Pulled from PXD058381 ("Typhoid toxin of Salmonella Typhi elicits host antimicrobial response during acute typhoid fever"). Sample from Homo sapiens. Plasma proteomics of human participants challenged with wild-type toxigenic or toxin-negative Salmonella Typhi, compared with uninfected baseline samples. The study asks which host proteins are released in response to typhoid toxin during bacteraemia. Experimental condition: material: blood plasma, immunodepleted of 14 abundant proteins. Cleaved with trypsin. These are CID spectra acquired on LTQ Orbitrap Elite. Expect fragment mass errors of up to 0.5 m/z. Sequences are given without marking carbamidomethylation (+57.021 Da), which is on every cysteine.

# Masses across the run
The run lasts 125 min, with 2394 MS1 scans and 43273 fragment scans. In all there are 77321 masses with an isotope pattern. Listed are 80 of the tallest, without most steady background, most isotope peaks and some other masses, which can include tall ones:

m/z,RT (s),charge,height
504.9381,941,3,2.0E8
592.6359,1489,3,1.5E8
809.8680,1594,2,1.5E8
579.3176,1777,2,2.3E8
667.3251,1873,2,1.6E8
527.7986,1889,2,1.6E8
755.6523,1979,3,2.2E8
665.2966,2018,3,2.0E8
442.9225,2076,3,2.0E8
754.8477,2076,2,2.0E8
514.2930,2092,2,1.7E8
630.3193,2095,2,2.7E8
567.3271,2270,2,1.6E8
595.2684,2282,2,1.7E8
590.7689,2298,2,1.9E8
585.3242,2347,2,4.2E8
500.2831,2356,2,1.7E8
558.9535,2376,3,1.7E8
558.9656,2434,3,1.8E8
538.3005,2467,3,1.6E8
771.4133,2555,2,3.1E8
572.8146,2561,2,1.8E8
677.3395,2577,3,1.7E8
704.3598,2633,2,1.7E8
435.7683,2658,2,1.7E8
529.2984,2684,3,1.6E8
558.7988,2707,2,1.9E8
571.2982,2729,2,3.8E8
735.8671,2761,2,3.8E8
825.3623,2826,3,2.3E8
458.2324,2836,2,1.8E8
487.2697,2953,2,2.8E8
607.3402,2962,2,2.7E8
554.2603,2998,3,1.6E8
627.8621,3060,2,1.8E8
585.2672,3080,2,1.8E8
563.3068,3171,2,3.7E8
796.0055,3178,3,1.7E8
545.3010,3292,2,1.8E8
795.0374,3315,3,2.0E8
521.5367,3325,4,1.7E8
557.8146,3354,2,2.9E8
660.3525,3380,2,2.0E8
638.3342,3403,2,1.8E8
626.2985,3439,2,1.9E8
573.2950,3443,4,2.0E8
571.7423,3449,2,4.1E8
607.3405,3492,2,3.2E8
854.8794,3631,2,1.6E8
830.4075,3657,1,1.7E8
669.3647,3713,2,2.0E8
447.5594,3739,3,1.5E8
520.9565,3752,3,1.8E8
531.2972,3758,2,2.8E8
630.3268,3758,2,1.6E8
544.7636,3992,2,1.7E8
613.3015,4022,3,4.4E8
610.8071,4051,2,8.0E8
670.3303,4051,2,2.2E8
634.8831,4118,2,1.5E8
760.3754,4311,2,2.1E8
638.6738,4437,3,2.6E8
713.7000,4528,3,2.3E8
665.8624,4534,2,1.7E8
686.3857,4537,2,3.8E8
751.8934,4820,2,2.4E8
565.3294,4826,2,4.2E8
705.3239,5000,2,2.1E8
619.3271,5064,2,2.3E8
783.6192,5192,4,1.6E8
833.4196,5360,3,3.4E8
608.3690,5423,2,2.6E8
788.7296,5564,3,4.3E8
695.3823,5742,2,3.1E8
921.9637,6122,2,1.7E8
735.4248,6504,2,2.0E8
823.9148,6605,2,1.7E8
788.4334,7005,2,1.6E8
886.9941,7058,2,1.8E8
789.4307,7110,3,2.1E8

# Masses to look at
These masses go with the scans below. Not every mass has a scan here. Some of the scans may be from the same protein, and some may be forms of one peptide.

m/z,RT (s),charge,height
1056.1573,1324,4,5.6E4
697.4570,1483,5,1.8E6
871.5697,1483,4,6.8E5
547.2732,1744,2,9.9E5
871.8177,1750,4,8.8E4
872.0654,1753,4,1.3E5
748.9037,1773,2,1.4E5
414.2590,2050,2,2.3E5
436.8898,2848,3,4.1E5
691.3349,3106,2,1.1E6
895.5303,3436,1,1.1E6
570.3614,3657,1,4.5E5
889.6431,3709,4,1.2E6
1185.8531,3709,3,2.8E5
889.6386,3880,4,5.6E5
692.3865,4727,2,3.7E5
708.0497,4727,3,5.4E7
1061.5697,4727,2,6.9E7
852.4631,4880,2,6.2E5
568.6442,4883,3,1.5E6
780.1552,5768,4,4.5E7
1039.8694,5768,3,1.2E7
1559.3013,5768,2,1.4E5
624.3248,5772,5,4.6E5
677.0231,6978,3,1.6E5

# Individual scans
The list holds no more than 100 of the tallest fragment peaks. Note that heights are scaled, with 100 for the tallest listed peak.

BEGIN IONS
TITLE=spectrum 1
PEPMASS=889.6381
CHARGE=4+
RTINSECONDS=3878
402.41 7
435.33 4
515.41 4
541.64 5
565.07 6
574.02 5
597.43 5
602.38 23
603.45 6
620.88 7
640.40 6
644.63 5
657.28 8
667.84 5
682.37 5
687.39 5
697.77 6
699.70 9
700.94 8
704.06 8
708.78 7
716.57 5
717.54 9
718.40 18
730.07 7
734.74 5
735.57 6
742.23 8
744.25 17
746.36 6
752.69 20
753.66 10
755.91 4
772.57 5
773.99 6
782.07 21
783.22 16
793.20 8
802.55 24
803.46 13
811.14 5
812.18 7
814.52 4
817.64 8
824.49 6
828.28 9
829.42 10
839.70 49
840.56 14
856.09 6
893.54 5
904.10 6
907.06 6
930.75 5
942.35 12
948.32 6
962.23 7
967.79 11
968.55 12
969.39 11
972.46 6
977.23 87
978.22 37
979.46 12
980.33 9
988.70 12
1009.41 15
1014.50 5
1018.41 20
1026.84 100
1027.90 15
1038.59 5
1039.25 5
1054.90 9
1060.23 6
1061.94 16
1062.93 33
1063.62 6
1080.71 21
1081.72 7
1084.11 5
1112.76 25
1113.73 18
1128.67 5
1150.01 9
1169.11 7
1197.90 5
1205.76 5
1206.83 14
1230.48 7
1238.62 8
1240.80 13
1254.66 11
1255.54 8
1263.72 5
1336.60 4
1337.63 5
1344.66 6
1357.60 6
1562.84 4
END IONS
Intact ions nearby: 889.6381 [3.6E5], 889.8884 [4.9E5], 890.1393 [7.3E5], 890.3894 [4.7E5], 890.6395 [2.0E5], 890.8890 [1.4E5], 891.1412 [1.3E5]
Top hit: QCRPN(deam)GMWDGETAVCDN(deam)GAGHCPNPGISLGAVR [probable]
Fragment annotation: y(4) 402.41 | y(5) 515.41 | y(6) 602.38 | y(8) 772.57 | y(11) 1080.71 | y(12) 1240.80 | y(16) 1562.84 | y(16)²⁺ 782.07 | y(17)²⁺ 839.70 | y(19)²⁺ 977.23 | y(20)²⁺ 1026.84 | y(22)²⁺ 1112.76 | y(24)²⁺ 1205.76 | b(5) 657.28 | b(12)²⁺ 717.54 | b(14)²⁺ 802.55 | b(22)²⁺ 1238.62 | y(11)-NH3 1063.62 | b(5)-NH3 640.40 | b(7)-NH3 828.28 | b(17)-H2O²⁺ 988.70 | y(6) iso1 603.45 | y(11) iso1 1081.72

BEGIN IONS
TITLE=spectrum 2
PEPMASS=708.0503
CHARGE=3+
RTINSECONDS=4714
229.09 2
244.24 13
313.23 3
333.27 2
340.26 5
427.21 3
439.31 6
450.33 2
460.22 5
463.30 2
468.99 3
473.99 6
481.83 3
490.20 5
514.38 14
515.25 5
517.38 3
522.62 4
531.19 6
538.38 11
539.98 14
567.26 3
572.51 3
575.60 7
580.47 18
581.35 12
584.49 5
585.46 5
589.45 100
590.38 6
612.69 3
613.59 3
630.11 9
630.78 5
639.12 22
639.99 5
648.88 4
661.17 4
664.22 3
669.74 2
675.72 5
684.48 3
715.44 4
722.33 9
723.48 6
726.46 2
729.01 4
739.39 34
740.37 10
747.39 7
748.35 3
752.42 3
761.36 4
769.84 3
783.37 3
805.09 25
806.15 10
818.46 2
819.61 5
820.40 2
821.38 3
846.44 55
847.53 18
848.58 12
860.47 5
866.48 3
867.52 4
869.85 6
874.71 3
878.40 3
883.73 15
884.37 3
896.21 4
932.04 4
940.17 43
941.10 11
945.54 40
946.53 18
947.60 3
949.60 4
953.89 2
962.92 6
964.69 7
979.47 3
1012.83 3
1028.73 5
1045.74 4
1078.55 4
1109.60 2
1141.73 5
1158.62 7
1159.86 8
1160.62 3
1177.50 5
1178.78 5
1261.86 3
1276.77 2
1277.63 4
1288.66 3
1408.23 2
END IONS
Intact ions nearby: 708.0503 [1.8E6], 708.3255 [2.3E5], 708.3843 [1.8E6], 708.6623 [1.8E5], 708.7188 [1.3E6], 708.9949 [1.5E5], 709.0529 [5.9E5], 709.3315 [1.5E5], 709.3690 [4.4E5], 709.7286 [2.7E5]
Top hit: VVNNSPQPQNVVFDVQIPK [secure]
Fragment annotation: y(2) 244.24 | y(5) 584.49 | y(7) 846.44 | y(8) 945.54 | y(10) 1158.62 | y(14)²⁺ 805.09 | b(3) 313.23 | b(4) 427.21 | b(7) 739.39 | b(10) 1078.55 | b(10)²⁺ 539.98 | b(11)²⁺ 589.45 | b(12) 1276.77 | b(12)²⁺ 639.12 | b(16)²⁺ 883.73 | b(17)²⁺ 940.17 | y(3)-NH3 340.26 | b(7)-NH3 722.33 | b(8)-H2O 818.46 | b(12)-H2O²⁺ 630.11 | b(7)-NH3 iso1 723.48 | b(7) iso1 740.37 | y(7) iso1 847.53 | y(8) iso1 946.53

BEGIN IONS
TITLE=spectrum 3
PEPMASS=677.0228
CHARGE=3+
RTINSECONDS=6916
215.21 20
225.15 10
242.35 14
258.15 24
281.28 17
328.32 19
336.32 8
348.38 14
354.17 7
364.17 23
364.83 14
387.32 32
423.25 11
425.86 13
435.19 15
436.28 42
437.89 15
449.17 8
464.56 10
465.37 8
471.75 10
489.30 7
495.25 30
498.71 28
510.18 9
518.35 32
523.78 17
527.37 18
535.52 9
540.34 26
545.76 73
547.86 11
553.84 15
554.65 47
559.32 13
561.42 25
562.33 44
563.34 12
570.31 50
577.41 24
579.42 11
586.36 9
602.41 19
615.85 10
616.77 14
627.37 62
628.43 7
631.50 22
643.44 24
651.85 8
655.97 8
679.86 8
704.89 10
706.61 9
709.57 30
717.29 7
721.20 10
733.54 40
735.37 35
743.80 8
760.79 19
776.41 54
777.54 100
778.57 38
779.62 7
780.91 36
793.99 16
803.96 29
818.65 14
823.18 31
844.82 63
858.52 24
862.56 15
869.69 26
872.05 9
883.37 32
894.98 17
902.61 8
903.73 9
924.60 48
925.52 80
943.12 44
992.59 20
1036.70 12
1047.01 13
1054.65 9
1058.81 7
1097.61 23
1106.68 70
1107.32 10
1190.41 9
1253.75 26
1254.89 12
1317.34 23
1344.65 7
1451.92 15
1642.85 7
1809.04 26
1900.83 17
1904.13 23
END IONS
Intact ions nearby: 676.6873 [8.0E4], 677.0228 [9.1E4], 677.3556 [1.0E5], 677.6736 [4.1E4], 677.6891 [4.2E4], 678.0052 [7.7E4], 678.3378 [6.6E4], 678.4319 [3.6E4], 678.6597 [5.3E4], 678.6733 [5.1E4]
Top hit: no peptide assigned

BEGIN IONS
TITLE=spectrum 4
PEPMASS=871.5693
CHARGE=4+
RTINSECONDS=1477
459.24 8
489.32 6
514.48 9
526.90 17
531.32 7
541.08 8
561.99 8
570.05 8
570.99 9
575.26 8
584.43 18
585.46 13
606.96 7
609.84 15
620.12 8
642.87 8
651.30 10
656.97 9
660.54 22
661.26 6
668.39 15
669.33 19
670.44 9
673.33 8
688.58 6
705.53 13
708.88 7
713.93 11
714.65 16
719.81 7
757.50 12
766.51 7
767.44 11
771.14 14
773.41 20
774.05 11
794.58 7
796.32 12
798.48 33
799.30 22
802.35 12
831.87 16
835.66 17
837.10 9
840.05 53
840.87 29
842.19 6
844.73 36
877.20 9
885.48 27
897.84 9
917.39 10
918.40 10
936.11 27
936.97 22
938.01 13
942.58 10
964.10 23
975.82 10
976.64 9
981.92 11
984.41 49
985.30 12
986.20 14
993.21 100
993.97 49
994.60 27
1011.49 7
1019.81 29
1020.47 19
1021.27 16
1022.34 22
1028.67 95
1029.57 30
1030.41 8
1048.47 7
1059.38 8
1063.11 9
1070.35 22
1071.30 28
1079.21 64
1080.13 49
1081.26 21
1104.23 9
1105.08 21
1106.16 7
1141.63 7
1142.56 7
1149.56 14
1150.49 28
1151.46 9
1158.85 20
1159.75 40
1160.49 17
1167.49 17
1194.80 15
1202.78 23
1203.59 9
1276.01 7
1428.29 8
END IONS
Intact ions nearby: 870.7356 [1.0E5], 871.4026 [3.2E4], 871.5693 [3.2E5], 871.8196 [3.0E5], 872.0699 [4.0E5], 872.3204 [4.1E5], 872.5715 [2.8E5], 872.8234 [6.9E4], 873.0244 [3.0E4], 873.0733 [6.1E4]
Top hit: CDQHTDCYSCTANTNDCHWCNDHCVPR [secure]
Fragment annotation: y(4) 531.32 | y(5) 668.39 | y(13)²⁺ 885.48 | y(14)²⁺ 936.11 | y(15)²⁺ 993.21 | y(16)²⁺ 1028.67 | y(17)²⁺ 1079.21 | y(17)³⁺ 719.81 | y(18)²⁺ 1158.85 | y(19)²⁺ 1202.78 | b(4) 541.08 | b(7) 917.39 | b(7)²⁺ 459.24 | b(9) 1167.49 | b(9)²⁺ 584.43 | y(5)-NH3 651.30 | b(13)-H2O²⁺ 798.48

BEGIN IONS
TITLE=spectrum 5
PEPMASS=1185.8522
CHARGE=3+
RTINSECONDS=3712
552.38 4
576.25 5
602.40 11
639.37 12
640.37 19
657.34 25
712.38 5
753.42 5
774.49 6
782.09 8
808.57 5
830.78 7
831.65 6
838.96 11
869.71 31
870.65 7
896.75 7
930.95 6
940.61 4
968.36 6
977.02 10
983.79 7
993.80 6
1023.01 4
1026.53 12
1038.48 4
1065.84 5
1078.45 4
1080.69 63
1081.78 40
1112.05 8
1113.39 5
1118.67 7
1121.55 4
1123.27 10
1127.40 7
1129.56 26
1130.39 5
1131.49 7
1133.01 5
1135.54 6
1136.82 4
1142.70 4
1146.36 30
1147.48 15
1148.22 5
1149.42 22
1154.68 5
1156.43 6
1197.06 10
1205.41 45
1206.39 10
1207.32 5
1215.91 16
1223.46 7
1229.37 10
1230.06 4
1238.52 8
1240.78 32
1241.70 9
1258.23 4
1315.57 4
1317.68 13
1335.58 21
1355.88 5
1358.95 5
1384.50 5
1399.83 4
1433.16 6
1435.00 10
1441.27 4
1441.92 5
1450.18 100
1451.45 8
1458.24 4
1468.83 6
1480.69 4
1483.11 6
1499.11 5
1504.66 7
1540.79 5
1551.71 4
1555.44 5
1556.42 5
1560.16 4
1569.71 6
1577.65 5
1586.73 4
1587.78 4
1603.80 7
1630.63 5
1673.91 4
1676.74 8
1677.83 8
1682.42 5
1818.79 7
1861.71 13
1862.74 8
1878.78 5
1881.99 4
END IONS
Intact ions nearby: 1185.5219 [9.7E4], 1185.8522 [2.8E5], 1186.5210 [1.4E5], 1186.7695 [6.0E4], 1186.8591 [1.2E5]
Same neutral mass as scan 1, in a different charge state, but 3 min earlier. Shared peaks include scan 1's b(5), b(22)²⁺, y(6), y(11), y(12), y(16)²⁺, y(19)²⁺ and y(24)²⁺.
Top hit: QCRPN(deam)GMWDGETAVCDN(deam)GAGHCPNPGISLGAVR [probable]
Fragment annotation: y(6) 602.40 | y(9) 869.71 | y(11) 1080.69 | y(12) 1240.78 | y(16)²⁺ 782.09 | y(19)²⁺ 977.02 | y(24)²⁺ 1205.41 | y(28)²⁺ 1450.18 | b(5) 657.34 | b(9) 1146.36 | b(13) 1504.66 | b(14) 1603.80 | b(16) 1878.78 | b(22)²⁺ 1238.52 | b(5)-H2O 639.37 | b(5)-NH3 640.37 | b(9)-NH3 1129.56 | b(11)-NH3 1315.57 | b(14)-NH3 1586.73 | b(16)-NH3 1861.71 | b(21)-H2O²⁺ 1149.42 | y(9) iso1 870.65 | y(11) iso1 1081.78 | b(9)-NH3 iso1 1130.39 | b(9) iso1 1147.48 | y(12) iso1 1241.70 | b(14)-NH3 iso1 1587.78 | b(16)-NH3 iso1 1862.74

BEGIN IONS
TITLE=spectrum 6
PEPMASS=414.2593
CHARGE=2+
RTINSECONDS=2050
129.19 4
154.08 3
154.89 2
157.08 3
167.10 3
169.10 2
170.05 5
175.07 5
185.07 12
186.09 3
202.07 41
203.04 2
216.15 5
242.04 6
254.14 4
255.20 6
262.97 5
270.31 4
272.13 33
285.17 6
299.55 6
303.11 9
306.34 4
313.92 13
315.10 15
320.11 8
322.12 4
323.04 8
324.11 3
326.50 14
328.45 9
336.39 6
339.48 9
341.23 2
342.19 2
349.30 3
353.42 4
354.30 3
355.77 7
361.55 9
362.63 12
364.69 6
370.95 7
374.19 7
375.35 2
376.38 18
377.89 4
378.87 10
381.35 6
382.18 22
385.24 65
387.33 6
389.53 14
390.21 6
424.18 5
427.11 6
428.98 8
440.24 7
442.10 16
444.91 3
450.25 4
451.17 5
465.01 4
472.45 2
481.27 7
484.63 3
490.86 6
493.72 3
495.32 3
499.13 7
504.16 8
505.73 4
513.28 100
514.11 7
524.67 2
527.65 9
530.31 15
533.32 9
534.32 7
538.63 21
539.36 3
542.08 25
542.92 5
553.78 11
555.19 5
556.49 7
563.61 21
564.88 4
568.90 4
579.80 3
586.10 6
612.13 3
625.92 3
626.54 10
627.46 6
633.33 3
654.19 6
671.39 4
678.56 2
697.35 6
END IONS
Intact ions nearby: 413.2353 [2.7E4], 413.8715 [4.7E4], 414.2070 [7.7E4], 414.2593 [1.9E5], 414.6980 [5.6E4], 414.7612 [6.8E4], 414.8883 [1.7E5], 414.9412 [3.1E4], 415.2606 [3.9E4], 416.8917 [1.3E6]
Top hit: SNLKLPR [secure]
Fragment annotation: y(1) 175.07 | y(2) 272.13 | y(3) 385.24 | y(4) 513.28 | y(5) 626.54 | y(5)²⁺ 313.92 | b(2) 202.07 | b(3) 315.10 | y(2)-H2O 254.14 | b(2)-NH3 185.07 | y(4) iso1 514.11

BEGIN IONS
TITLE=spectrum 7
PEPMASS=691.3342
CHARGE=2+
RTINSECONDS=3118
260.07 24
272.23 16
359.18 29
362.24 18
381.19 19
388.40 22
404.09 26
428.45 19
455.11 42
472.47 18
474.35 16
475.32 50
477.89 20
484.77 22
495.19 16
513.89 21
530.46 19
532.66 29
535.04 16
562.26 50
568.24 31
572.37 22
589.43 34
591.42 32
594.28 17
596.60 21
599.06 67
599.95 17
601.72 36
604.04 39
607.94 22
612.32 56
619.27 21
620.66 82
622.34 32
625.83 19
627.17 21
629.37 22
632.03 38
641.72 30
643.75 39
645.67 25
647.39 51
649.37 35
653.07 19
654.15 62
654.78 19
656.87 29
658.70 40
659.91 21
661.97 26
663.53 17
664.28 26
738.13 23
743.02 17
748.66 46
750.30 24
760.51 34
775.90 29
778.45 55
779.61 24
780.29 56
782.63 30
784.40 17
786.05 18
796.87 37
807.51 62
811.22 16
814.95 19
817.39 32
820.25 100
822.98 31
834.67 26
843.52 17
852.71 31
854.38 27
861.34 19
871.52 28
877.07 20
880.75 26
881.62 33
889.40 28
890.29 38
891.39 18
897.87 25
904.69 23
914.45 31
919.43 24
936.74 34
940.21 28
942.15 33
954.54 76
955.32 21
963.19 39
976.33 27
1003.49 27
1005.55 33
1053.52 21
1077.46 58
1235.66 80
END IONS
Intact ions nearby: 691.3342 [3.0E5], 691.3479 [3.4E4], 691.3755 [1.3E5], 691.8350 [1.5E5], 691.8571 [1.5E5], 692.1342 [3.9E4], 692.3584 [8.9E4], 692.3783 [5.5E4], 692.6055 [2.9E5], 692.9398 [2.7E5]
Top hit: (fo)-IYGNQDTSSQLK [probable]
Fragment annotation: y(2) 260.07 | y(3) 388.40 | y(4) 475.32 | y(5) 562.26 | y(7) 778.45 | y(10) 1077.46 | y(11)²⁺ 620.66 | b(3) 362.24 | b(5) 604.04 | b(7) 820.25 | b(11) 1235.66 | b(9)-H2O 976.33 | b(8)-H2O or y(8)-NH3 889.40 | y(7) iso1 779.61

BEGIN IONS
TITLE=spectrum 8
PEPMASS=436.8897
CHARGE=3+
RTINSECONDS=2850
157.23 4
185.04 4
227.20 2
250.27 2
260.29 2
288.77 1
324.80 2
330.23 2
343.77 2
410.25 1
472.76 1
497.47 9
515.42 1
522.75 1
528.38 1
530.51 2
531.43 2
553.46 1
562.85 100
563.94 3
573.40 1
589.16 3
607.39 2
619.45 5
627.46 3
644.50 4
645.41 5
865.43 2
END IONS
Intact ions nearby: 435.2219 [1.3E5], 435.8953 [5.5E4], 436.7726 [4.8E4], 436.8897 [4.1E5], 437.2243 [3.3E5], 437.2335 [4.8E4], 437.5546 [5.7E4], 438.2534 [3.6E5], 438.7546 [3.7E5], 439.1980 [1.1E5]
Top hit: SPAGASGHRAGAGGR [probable]
Fragment annotation: y(7) 644.50 | y(13)²⁺ 562.85 | b(2) 185.04 | b(7) 528.38 | y(7)-NH3 627.46 | b(13)-H2O²⁺ 530.51

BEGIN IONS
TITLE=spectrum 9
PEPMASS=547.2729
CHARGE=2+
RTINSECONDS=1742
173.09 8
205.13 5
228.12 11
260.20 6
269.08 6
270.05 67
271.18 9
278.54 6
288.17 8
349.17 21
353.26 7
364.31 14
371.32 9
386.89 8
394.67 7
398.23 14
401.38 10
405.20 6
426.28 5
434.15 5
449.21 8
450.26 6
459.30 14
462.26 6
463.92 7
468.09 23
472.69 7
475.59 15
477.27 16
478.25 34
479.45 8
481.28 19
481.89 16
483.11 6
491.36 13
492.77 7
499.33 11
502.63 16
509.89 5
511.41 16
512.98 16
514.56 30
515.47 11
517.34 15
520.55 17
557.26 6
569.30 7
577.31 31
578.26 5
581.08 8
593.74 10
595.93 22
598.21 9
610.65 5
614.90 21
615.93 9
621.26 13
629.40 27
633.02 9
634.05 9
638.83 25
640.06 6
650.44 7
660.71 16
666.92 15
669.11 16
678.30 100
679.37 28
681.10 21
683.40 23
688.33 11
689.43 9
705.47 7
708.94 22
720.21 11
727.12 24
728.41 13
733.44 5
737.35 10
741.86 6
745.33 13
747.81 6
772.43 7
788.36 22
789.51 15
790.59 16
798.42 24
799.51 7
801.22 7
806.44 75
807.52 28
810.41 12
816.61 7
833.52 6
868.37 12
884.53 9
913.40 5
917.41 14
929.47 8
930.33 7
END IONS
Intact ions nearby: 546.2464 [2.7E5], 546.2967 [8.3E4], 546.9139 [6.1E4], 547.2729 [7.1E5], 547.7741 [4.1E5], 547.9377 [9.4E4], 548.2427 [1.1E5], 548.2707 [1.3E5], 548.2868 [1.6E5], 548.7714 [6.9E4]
Top hit: (fo)-MKQTVEAMK [favoured] / MK(fo)QTVEAMK [outside chance]
Fragment annotation (first sequence): y(3) 349.17 | y(4) 478.25 | y(5) 577.31 | y(6) 678.30 | y(7) 806.44 | b(2) 288.17 | b(4) 517.34 | b(6) 745.33 | b(2)-H2O 270.05 | b(3)-H2O 398.23 | b(4)-H2O 499.33 | b(7)-H2O 798.42 | b(8)-H2O 929.47 | y(7)-H2O or a(7) 788.36 | y(4) iso1 479.45 | y(5) iso1 578.26 | y(6) iso1 679.37 | y(7) iso1 807.52

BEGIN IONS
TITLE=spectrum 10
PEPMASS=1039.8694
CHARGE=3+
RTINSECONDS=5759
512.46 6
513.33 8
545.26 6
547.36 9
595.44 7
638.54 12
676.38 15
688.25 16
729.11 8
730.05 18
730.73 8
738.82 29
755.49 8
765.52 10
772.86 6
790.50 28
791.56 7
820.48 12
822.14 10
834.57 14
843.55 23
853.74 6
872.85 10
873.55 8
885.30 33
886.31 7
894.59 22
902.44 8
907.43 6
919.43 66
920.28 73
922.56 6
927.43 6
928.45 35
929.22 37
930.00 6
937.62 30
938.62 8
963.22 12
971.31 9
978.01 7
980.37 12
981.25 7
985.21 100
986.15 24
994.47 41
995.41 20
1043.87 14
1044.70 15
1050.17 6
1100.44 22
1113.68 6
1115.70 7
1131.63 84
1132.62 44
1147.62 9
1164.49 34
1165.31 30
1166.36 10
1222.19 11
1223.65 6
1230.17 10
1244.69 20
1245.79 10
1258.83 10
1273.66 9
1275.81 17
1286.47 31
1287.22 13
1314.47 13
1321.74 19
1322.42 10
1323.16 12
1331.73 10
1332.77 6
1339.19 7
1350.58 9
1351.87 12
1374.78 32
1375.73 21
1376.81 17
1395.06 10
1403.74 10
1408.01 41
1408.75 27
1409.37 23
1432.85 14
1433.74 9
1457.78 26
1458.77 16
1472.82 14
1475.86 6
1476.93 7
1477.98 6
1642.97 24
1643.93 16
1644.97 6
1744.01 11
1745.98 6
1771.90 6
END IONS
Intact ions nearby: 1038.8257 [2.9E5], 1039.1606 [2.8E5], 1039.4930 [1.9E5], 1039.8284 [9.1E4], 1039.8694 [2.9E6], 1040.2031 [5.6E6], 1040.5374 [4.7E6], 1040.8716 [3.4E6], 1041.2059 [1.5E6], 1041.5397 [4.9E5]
Top hit: SILQMSLDHHIVTPLTSLVIENEAGDER [secure]
Fragment annotation: y(5) 547.36 | y(6) 676.38 | y(7) 790.50 | y(8) 919.43 | y(10) 1131.63 | y(11) 1244.69 | y(12) 1331.73 | y(13) 1432.85 | y(15) 1642.97 | y(15)²⁺ 822.14 | y(16) 1744.01 | y(16)²⁺ 872.85 | y(20)²⁺ 1115.70 | y(22)³⁺ 820.48 | b(9)²⁺ 513.33 | b(11) 1275.81 | b(11)²⁺ 638.54 | b(12) 1374.78 | b(13) 1475.86 | b(15)²⁺ 843.55 | b(17)²⁺ 937.62 | b(18)²⁺ 994.47 | b(19)²⁺ 1043.87 | b(20)²⁺ 1100.44 | b(23)²⁺ 1286.47 | b(24)²⁺ 1321.74 | b(25)²⁺ 1350.58 | b(26)²⁺ 1408.01 | y(8)-NH3 902.44 | y(10)-H2O 1113.68 | b(7)-H2O 755.49 | b(13)-H2O 1457.78 | b(15)-H2O²⁺ 834.57 | b(16)-H2O²⁺ 885.30 | b(18)-H2O²⁺ 985.21 | y(7) iso1 791.56 | y(10) iso1 1132.62 | y(11) iso1 1245.79 | y(12) iso1 1332.77 | b(12) iso1 1375.73 | y(13) iso1 1433.74 | b(13)-H2O iso1 1458.77 | y(15) iso1 1643.93

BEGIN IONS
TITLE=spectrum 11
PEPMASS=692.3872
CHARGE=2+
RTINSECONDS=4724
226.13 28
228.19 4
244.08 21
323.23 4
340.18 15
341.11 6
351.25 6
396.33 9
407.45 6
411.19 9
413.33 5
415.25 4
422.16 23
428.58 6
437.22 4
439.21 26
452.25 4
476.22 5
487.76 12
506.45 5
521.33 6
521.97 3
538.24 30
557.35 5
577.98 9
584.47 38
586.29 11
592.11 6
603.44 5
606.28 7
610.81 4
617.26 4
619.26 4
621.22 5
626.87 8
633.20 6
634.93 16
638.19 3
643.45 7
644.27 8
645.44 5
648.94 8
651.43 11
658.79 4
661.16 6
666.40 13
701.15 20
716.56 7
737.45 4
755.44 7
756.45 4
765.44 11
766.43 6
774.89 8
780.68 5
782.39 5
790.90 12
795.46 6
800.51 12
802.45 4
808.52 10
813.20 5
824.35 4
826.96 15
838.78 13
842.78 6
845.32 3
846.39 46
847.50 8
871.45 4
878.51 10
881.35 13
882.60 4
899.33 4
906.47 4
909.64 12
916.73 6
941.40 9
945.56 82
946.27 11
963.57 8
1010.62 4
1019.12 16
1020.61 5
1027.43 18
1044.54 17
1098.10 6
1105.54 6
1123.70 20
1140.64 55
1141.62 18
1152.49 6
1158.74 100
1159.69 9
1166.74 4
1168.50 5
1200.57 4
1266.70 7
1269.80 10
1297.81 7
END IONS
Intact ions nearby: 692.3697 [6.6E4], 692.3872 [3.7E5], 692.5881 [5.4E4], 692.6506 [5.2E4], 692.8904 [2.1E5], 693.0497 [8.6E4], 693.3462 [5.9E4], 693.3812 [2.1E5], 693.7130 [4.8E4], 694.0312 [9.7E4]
Against scan 2, the neutral mass is about 738.37 Da lighter. The two peak together, so the shorter may have broken off the longer in the ion source. Shared peaks include scan 2's y(2), y(5), y(7), y(8) and y(10). Moved by the same mass: that scan's b(10) to 340.18 (b(3) here), b(12) to 538.24 (b(5) here).
Top hit: PQNVVFDVQIPK [secure]
Fragment annotation: y(2) 244.08 | y(5) 584.47 | y(7) 846.39 | y(8) 945.56 | y(9) 1044.54 | y(10) 1158.74 | b(2) 226.13 | b(3) 340.18 | b(4) 439.21 | b(5) 538.24 | b(7) 800.51 | b(8) 899.33 | b(9) 1027.43 | b(10) 1140.64 | b(3)-NH3 323.23 | b(4)-NH3 422.16 | b(5)-NH3 521.33 | b(7)-H2O 782.39 | b(8)-H2O 881.35 | b(9)-NH3 1010.62 | b(10)-NH3 1123.70 | a(4) 411.19 | y(7) iso1 847.50 | b(10) iso1 1141.62 | y(10) iso1 1159.69

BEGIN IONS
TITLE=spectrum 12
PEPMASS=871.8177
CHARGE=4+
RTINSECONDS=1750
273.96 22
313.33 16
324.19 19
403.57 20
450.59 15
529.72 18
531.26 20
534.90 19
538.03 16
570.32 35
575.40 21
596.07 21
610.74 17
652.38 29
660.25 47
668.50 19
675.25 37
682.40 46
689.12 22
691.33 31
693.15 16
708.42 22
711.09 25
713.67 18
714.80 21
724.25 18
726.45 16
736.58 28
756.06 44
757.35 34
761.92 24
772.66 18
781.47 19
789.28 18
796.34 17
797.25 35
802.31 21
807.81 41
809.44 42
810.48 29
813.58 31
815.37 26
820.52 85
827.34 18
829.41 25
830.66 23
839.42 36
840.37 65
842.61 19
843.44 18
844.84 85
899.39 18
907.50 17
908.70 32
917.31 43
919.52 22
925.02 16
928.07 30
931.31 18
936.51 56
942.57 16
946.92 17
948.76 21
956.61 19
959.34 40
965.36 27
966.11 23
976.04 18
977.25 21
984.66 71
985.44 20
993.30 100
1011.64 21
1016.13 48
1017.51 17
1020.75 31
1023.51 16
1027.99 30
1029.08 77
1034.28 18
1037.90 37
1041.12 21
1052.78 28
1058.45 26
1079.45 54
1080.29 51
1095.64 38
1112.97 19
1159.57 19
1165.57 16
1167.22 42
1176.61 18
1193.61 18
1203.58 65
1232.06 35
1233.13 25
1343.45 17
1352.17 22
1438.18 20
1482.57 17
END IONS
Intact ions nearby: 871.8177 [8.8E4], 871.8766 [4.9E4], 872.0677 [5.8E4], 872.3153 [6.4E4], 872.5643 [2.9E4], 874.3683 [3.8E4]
Against scan 4, the neutral mass is about 0.99 Da heavier. Shared peaks include that scan's b(7), b(9), y(4), y(14)²⁺, y(15)²⁺, y(16)²⁺ and y(17)²⁺.
Top hit: CDQHTDCYSCTANTNDCHWCN(deam)DHCVPR [probable]
Fragment annotation: y(4) 531.26 | y(8) 1058.45 | y(8)²⁺ 529.72 | y(10)²⁺ 691.33 | y(14)²⁺ 936.51 | y(15)²⁺ 993.30 | y(16)²⁺ 1029.08 | y(17)²⁺ 1079.45 | y(18)²⁺ 1159.57 | y(24)³⁺ 1027.99 | b(6) 757.35 | b(7) 917.31 | b(9) 1167.22 | b(11)²⁺ 714.80 | b(17)²⁺ 1052.78

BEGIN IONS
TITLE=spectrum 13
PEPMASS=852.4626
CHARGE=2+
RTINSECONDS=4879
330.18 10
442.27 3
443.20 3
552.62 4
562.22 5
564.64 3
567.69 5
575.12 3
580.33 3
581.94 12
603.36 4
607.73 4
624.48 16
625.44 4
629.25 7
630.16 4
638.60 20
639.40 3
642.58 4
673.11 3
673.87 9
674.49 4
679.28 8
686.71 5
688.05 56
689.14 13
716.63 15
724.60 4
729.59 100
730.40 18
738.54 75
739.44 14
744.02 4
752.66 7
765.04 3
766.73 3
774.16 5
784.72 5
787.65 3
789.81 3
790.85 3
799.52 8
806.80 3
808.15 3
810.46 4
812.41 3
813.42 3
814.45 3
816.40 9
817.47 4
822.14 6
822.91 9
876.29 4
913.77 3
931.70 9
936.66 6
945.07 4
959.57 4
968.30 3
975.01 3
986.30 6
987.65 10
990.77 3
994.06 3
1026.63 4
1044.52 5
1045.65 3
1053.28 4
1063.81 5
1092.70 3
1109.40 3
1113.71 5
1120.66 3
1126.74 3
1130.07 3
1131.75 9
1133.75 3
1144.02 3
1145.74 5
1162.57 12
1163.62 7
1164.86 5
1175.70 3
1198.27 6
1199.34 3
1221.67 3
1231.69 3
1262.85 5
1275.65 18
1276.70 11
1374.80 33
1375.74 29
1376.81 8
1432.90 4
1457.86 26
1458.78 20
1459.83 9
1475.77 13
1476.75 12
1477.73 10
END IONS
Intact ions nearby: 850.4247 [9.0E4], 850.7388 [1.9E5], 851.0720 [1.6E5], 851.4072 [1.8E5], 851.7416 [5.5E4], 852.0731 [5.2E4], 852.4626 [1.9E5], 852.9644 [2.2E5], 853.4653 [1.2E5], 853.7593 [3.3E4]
Relative to scan 10, this peptide measures about 1413.68 Da lighter. Shared peaks include scan 10's b(11), b(11)²⁺, b(12) and b(13). Moved by the same mass: scan 10's y(16) to 330.18 (y(3) here).
Top hit: SILQMSLDHHIVTPL [secure]
Fragment annotation: y(3) 330.18 | y(6) 679.28 | y(7) 816.40 | y(9) 1044.52 | y(10) 1131.75 | b(4) 442.27 | b(10) 1162.57 | b(10)²⁺ 581.94 | b(11) 1275.65 | b(11)²⁺ 638.60 | b(12) 1374.80 | b(12)²⁺ 688.05 | b(13) 1475.77 | b(13)²⁺ 738.54 | y(9)-H2O 1026.63 | b(13)-H2O 1457.86 | b(13)-H2O²⁺ 729.59 | y(7) iso1 817.47 | y(9) iso1 1045.65 | b(10) iso1 1163.62 | b(11) iso1 1276.70 | b(12) iso1 1375.74 | b(13) iso1 1476.75

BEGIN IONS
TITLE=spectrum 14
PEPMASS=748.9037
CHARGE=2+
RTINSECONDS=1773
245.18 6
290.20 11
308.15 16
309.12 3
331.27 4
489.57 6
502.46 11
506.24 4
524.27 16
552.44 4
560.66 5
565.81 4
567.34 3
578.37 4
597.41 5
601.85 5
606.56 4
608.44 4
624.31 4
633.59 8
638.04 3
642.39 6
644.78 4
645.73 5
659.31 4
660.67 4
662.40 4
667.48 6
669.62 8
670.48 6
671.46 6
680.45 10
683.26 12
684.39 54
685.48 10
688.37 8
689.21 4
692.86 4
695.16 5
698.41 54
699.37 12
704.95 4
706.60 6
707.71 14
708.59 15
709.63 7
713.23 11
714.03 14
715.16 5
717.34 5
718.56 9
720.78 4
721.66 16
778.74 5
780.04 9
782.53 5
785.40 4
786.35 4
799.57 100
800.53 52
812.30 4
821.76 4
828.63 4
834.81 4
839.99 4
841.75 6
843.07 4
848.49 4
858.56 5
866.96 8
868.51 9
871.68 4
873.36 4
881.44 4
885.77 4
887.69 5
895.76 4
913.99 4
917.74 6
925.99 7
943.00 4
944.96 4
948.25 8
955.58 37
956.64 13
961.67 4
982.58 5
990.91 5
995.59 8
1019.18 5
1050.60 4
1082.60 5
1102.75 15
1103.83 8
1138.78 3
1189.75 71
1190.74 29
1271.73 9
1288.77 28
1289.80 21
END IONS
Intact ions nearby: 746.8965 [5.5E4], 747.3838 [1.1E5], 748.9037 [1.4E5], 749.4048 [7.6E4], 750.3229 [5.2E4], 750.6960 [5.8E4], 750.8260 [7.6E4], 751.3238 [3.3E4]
Top hit: AHVSFK(fo)PTVAQQR [probable]
Fragment annotation: y(4) 502.46 | y(7) 799.57 | y(8) 955.58 | y(9) 1102.75 | y(10) 1189.75 | y(11) 1288.77 | b(3) 308.15 | b(6) 698.41 | b(9) 995.59 | y(7)-NH3 782.53 | y(11)-NH3 1271.73 | b(3)-H2O 290.20 | b(5)-H2O 524.27 | b(6)-H2O 680.45 | a(8) 868.51 | b(6) iso1 699.37 | y(7) iso1 800.53 | y(8) iso1 956.64 | y(9) iso1 1103.83 | y(10) iso1 1190.74 | y(11) iso1 1289.80

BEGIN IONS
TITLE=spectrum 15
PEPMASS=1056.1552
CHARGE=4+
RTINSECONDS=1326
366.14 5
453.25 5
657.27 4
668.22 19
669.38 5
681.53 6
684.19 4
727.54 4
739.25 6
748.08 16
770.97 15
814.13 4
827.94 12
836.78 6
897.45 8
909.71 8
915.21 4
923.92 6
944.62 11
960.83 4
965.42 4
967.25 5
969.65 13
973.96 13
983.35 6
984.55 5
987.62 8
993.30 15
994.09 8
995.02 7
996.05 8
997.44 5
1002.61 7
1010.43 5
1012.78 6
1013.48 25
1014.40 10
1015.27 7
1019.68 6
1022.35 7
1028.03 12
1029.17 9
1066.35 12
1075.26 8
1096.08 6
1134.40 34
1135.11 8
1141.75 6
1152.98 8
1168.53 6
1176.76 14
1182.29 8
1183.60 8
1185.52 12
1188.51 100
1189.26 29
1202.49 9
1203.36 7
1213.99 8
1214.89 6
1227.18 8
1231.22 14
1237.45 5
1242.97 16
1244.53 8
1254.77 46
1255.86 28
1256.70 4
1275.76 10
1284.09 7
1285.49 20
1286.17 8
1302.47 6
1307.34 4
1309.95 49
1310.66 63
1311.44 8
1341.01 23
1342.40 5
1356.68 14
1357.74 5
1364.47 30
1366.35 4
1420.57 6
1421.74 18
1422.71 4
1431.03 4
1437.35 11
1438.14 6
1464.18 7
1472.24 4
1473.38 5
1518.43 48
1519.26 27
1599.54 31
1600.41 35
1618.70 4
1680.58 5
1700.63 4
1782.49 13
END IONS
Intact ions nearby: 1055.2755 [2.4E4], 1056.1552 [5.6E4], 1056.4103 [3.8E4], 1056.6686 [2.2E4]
Top hit: TLDHDRCDQHTDCYSCTANTNDCHWCNDHCVPR isolated at M+1 [outside chance] / TLDHDRCDQHTDCYSCTANTNDCHWCN(deam)DHCVPR [outside chance] / TLDHDRCDQHTDCYSCTAN(deam)TNDCHWCNDHCVPR [outside chance] / TLDHDRCDQ(deam)HTDCYSCTANTNDCHWCNDHCVPR [outside chance]
Fragment annotation (first sequence): y(5) 668.22 | y(7) 897.45 | y(11)²⁺ 770.97 | y(19)²⁺ 1202.49 | y(21)²⁺ 1364.47 | y(22)²⁺ 1421.74 | y(23)²⁺ 1472.24 | y(28)³⁺ 1213.99 | b(8) 1013.48 | b(12)²⁺ 748.08 | b(13)²⁺ 827.94 | b(22)²⁺ 1341.01 | y(5) iso1 669.38 | b(8) iso1 1014.40

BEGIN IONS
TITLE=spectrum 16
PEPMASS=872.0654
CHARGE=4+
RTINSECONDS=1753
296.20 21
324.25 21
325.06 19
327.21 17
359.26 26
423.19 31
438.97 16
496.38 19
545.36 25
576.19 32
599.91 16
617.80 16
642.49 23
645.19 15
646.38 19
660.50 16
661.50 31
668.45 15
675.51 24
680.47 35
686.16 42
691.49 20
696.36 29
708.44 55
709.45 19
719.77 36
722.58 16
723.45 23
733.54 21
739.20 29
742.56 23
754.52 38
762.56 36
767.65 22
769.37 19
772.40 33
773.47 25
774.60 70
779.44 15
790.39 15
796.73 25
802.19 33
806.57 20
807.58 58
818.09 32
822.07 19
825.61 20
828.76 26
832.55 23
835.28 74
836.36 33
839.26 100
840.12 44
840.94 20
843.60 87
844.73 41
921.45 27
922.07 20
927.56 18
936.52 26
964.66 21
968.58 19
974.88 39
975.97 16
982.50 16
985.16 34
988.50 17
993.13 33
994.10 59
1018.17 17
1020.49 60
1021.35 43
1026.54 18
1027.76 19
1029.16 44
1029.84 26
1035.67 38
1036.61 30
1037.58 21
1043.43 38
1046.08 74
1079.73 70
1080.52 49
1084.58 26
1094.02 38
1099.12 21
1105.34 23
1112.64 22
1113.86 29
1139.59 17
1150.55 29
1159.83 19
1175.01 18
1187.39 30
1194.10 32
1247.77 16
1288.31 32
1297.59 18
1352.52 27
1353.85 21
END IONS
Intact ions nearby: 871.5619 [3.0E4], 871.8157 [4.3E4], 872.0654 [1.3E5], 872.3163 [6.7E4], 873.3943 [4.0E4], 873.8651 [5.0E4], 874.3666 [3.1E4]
Top hit: CDQHTDCYSCTANTNDCHWCN(deam)DHCVPR isolated at M+1 [uncertain] / CDQHTDCYSCTAN(deam)TNDCHWCN(deam)DHCVPR [outside chance]
Fragment annotation (first sequence): y(5) 668.45 | y(10)²⁺ 691.49 | y(14)²⁺ 936.52 | y(16)²⁺ 1029.16 | y(17)²⁺ 1079.73 | y(18)²⁺ 1159.83 | b(13)²⁺ 807.58 | b(6)-H2O 739.20

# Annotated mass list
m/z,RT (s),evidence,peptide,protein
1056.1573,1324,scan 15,TLDHDRCDQHTDCYSCTANTNDCHWCNDHCVPR isolated at M+1 (only a guess),"ATRN, if the peptide is right"
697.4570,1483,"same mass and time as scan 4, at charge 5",CDQHTDCYSCTANTNDCHWCNDHCVPR,ATRN
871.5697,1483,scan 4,CDQHTDCYSCTANTNDCHWCNDHCVPR,ATRN
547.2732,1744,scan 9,(fo)-MKQTVEAMK (site uncertain),ITIH2
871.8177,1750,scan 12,CDQHTDCYSCTANTNDCHWCN(deam)DHCVPR,ATRN
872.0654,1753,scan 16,CDQHTDCYSCTANTNDCHWCN(deam)DHCVPR isolated at M+1 (uncertain),"ATRN, if the peptide is right"
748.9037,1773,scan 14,AHVSFK(fo)PTVAQQR,ITIH2
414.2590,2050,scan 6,SNLKLPR,ATRN
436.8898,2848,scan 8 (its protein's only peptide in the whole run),SPAGASGHRAGAGGR,HABP4 (rests on one peptide)
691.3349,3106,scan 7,(fo)-IYGNQDTSSQLK,ITIH2
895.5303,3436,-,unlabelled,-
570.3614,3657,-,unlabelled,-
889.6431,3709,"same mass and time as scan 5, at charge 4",QCRPN(deam)GMWDGETAVCDN(deam)GAGHCPNPGISLGAVR,C2
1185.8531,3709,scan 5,QCRPN(deam)GMWDGETAVCDN(deam)GAGHCPNPGISLGAVR,C2
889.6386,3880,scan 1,QCRPN(deam)GMWDGETAVCDN(deam)GAGHCPNPGISLGAVR,C2
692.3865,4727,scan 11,PQNVVFDVQIPK,ITIH2
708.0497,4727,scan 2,VVNNSPQPQNVVFDVQIPK,ITIH2
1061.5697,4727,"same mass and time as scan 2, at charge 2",VVNNSPQPQNVVFDVQIPK,ITIH2
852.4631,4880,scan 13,SILQMSLDHHIVTPL,ITIH2
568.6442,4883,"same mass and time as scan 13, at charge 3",SILQMSLDHHIVTPL,ITIH2
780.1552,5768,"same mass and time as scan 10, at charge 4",SILQMSLDHHIVTPLTSLVIENEAGDER,ITIH2
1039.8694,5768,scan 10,SILQMSLDHHIVTPLTSLVIENEAGDER,ITIH2
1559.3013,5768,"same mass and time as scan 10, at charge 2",SILQMSLDHHIVTPLTSLVIENEAGDER,ITIH2
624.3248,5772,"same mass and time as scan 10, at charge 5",SILQMSLDHHIVTPLTSLVIENEAGDER,ITIH2
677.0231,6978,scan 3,unlabelled,-

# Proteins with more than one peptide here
- Scans 2, 7, 9, 10, 11, 13 and 14: 7 peptides of Inter-alpha-trypsin inhibitor heavy chain H2 (ITIH2, P19823). These scans cover residues 94-112, 247-259, 326-334, 476-487 and 611-638 of its 946 residues.
- Scans 4, 6 and 12: 2 peptides of Attractin (ATRN, O75882). These scans cover residues 335-341 and 704-730 of its 1429 residues. Scans 15 and 16 may belong here too.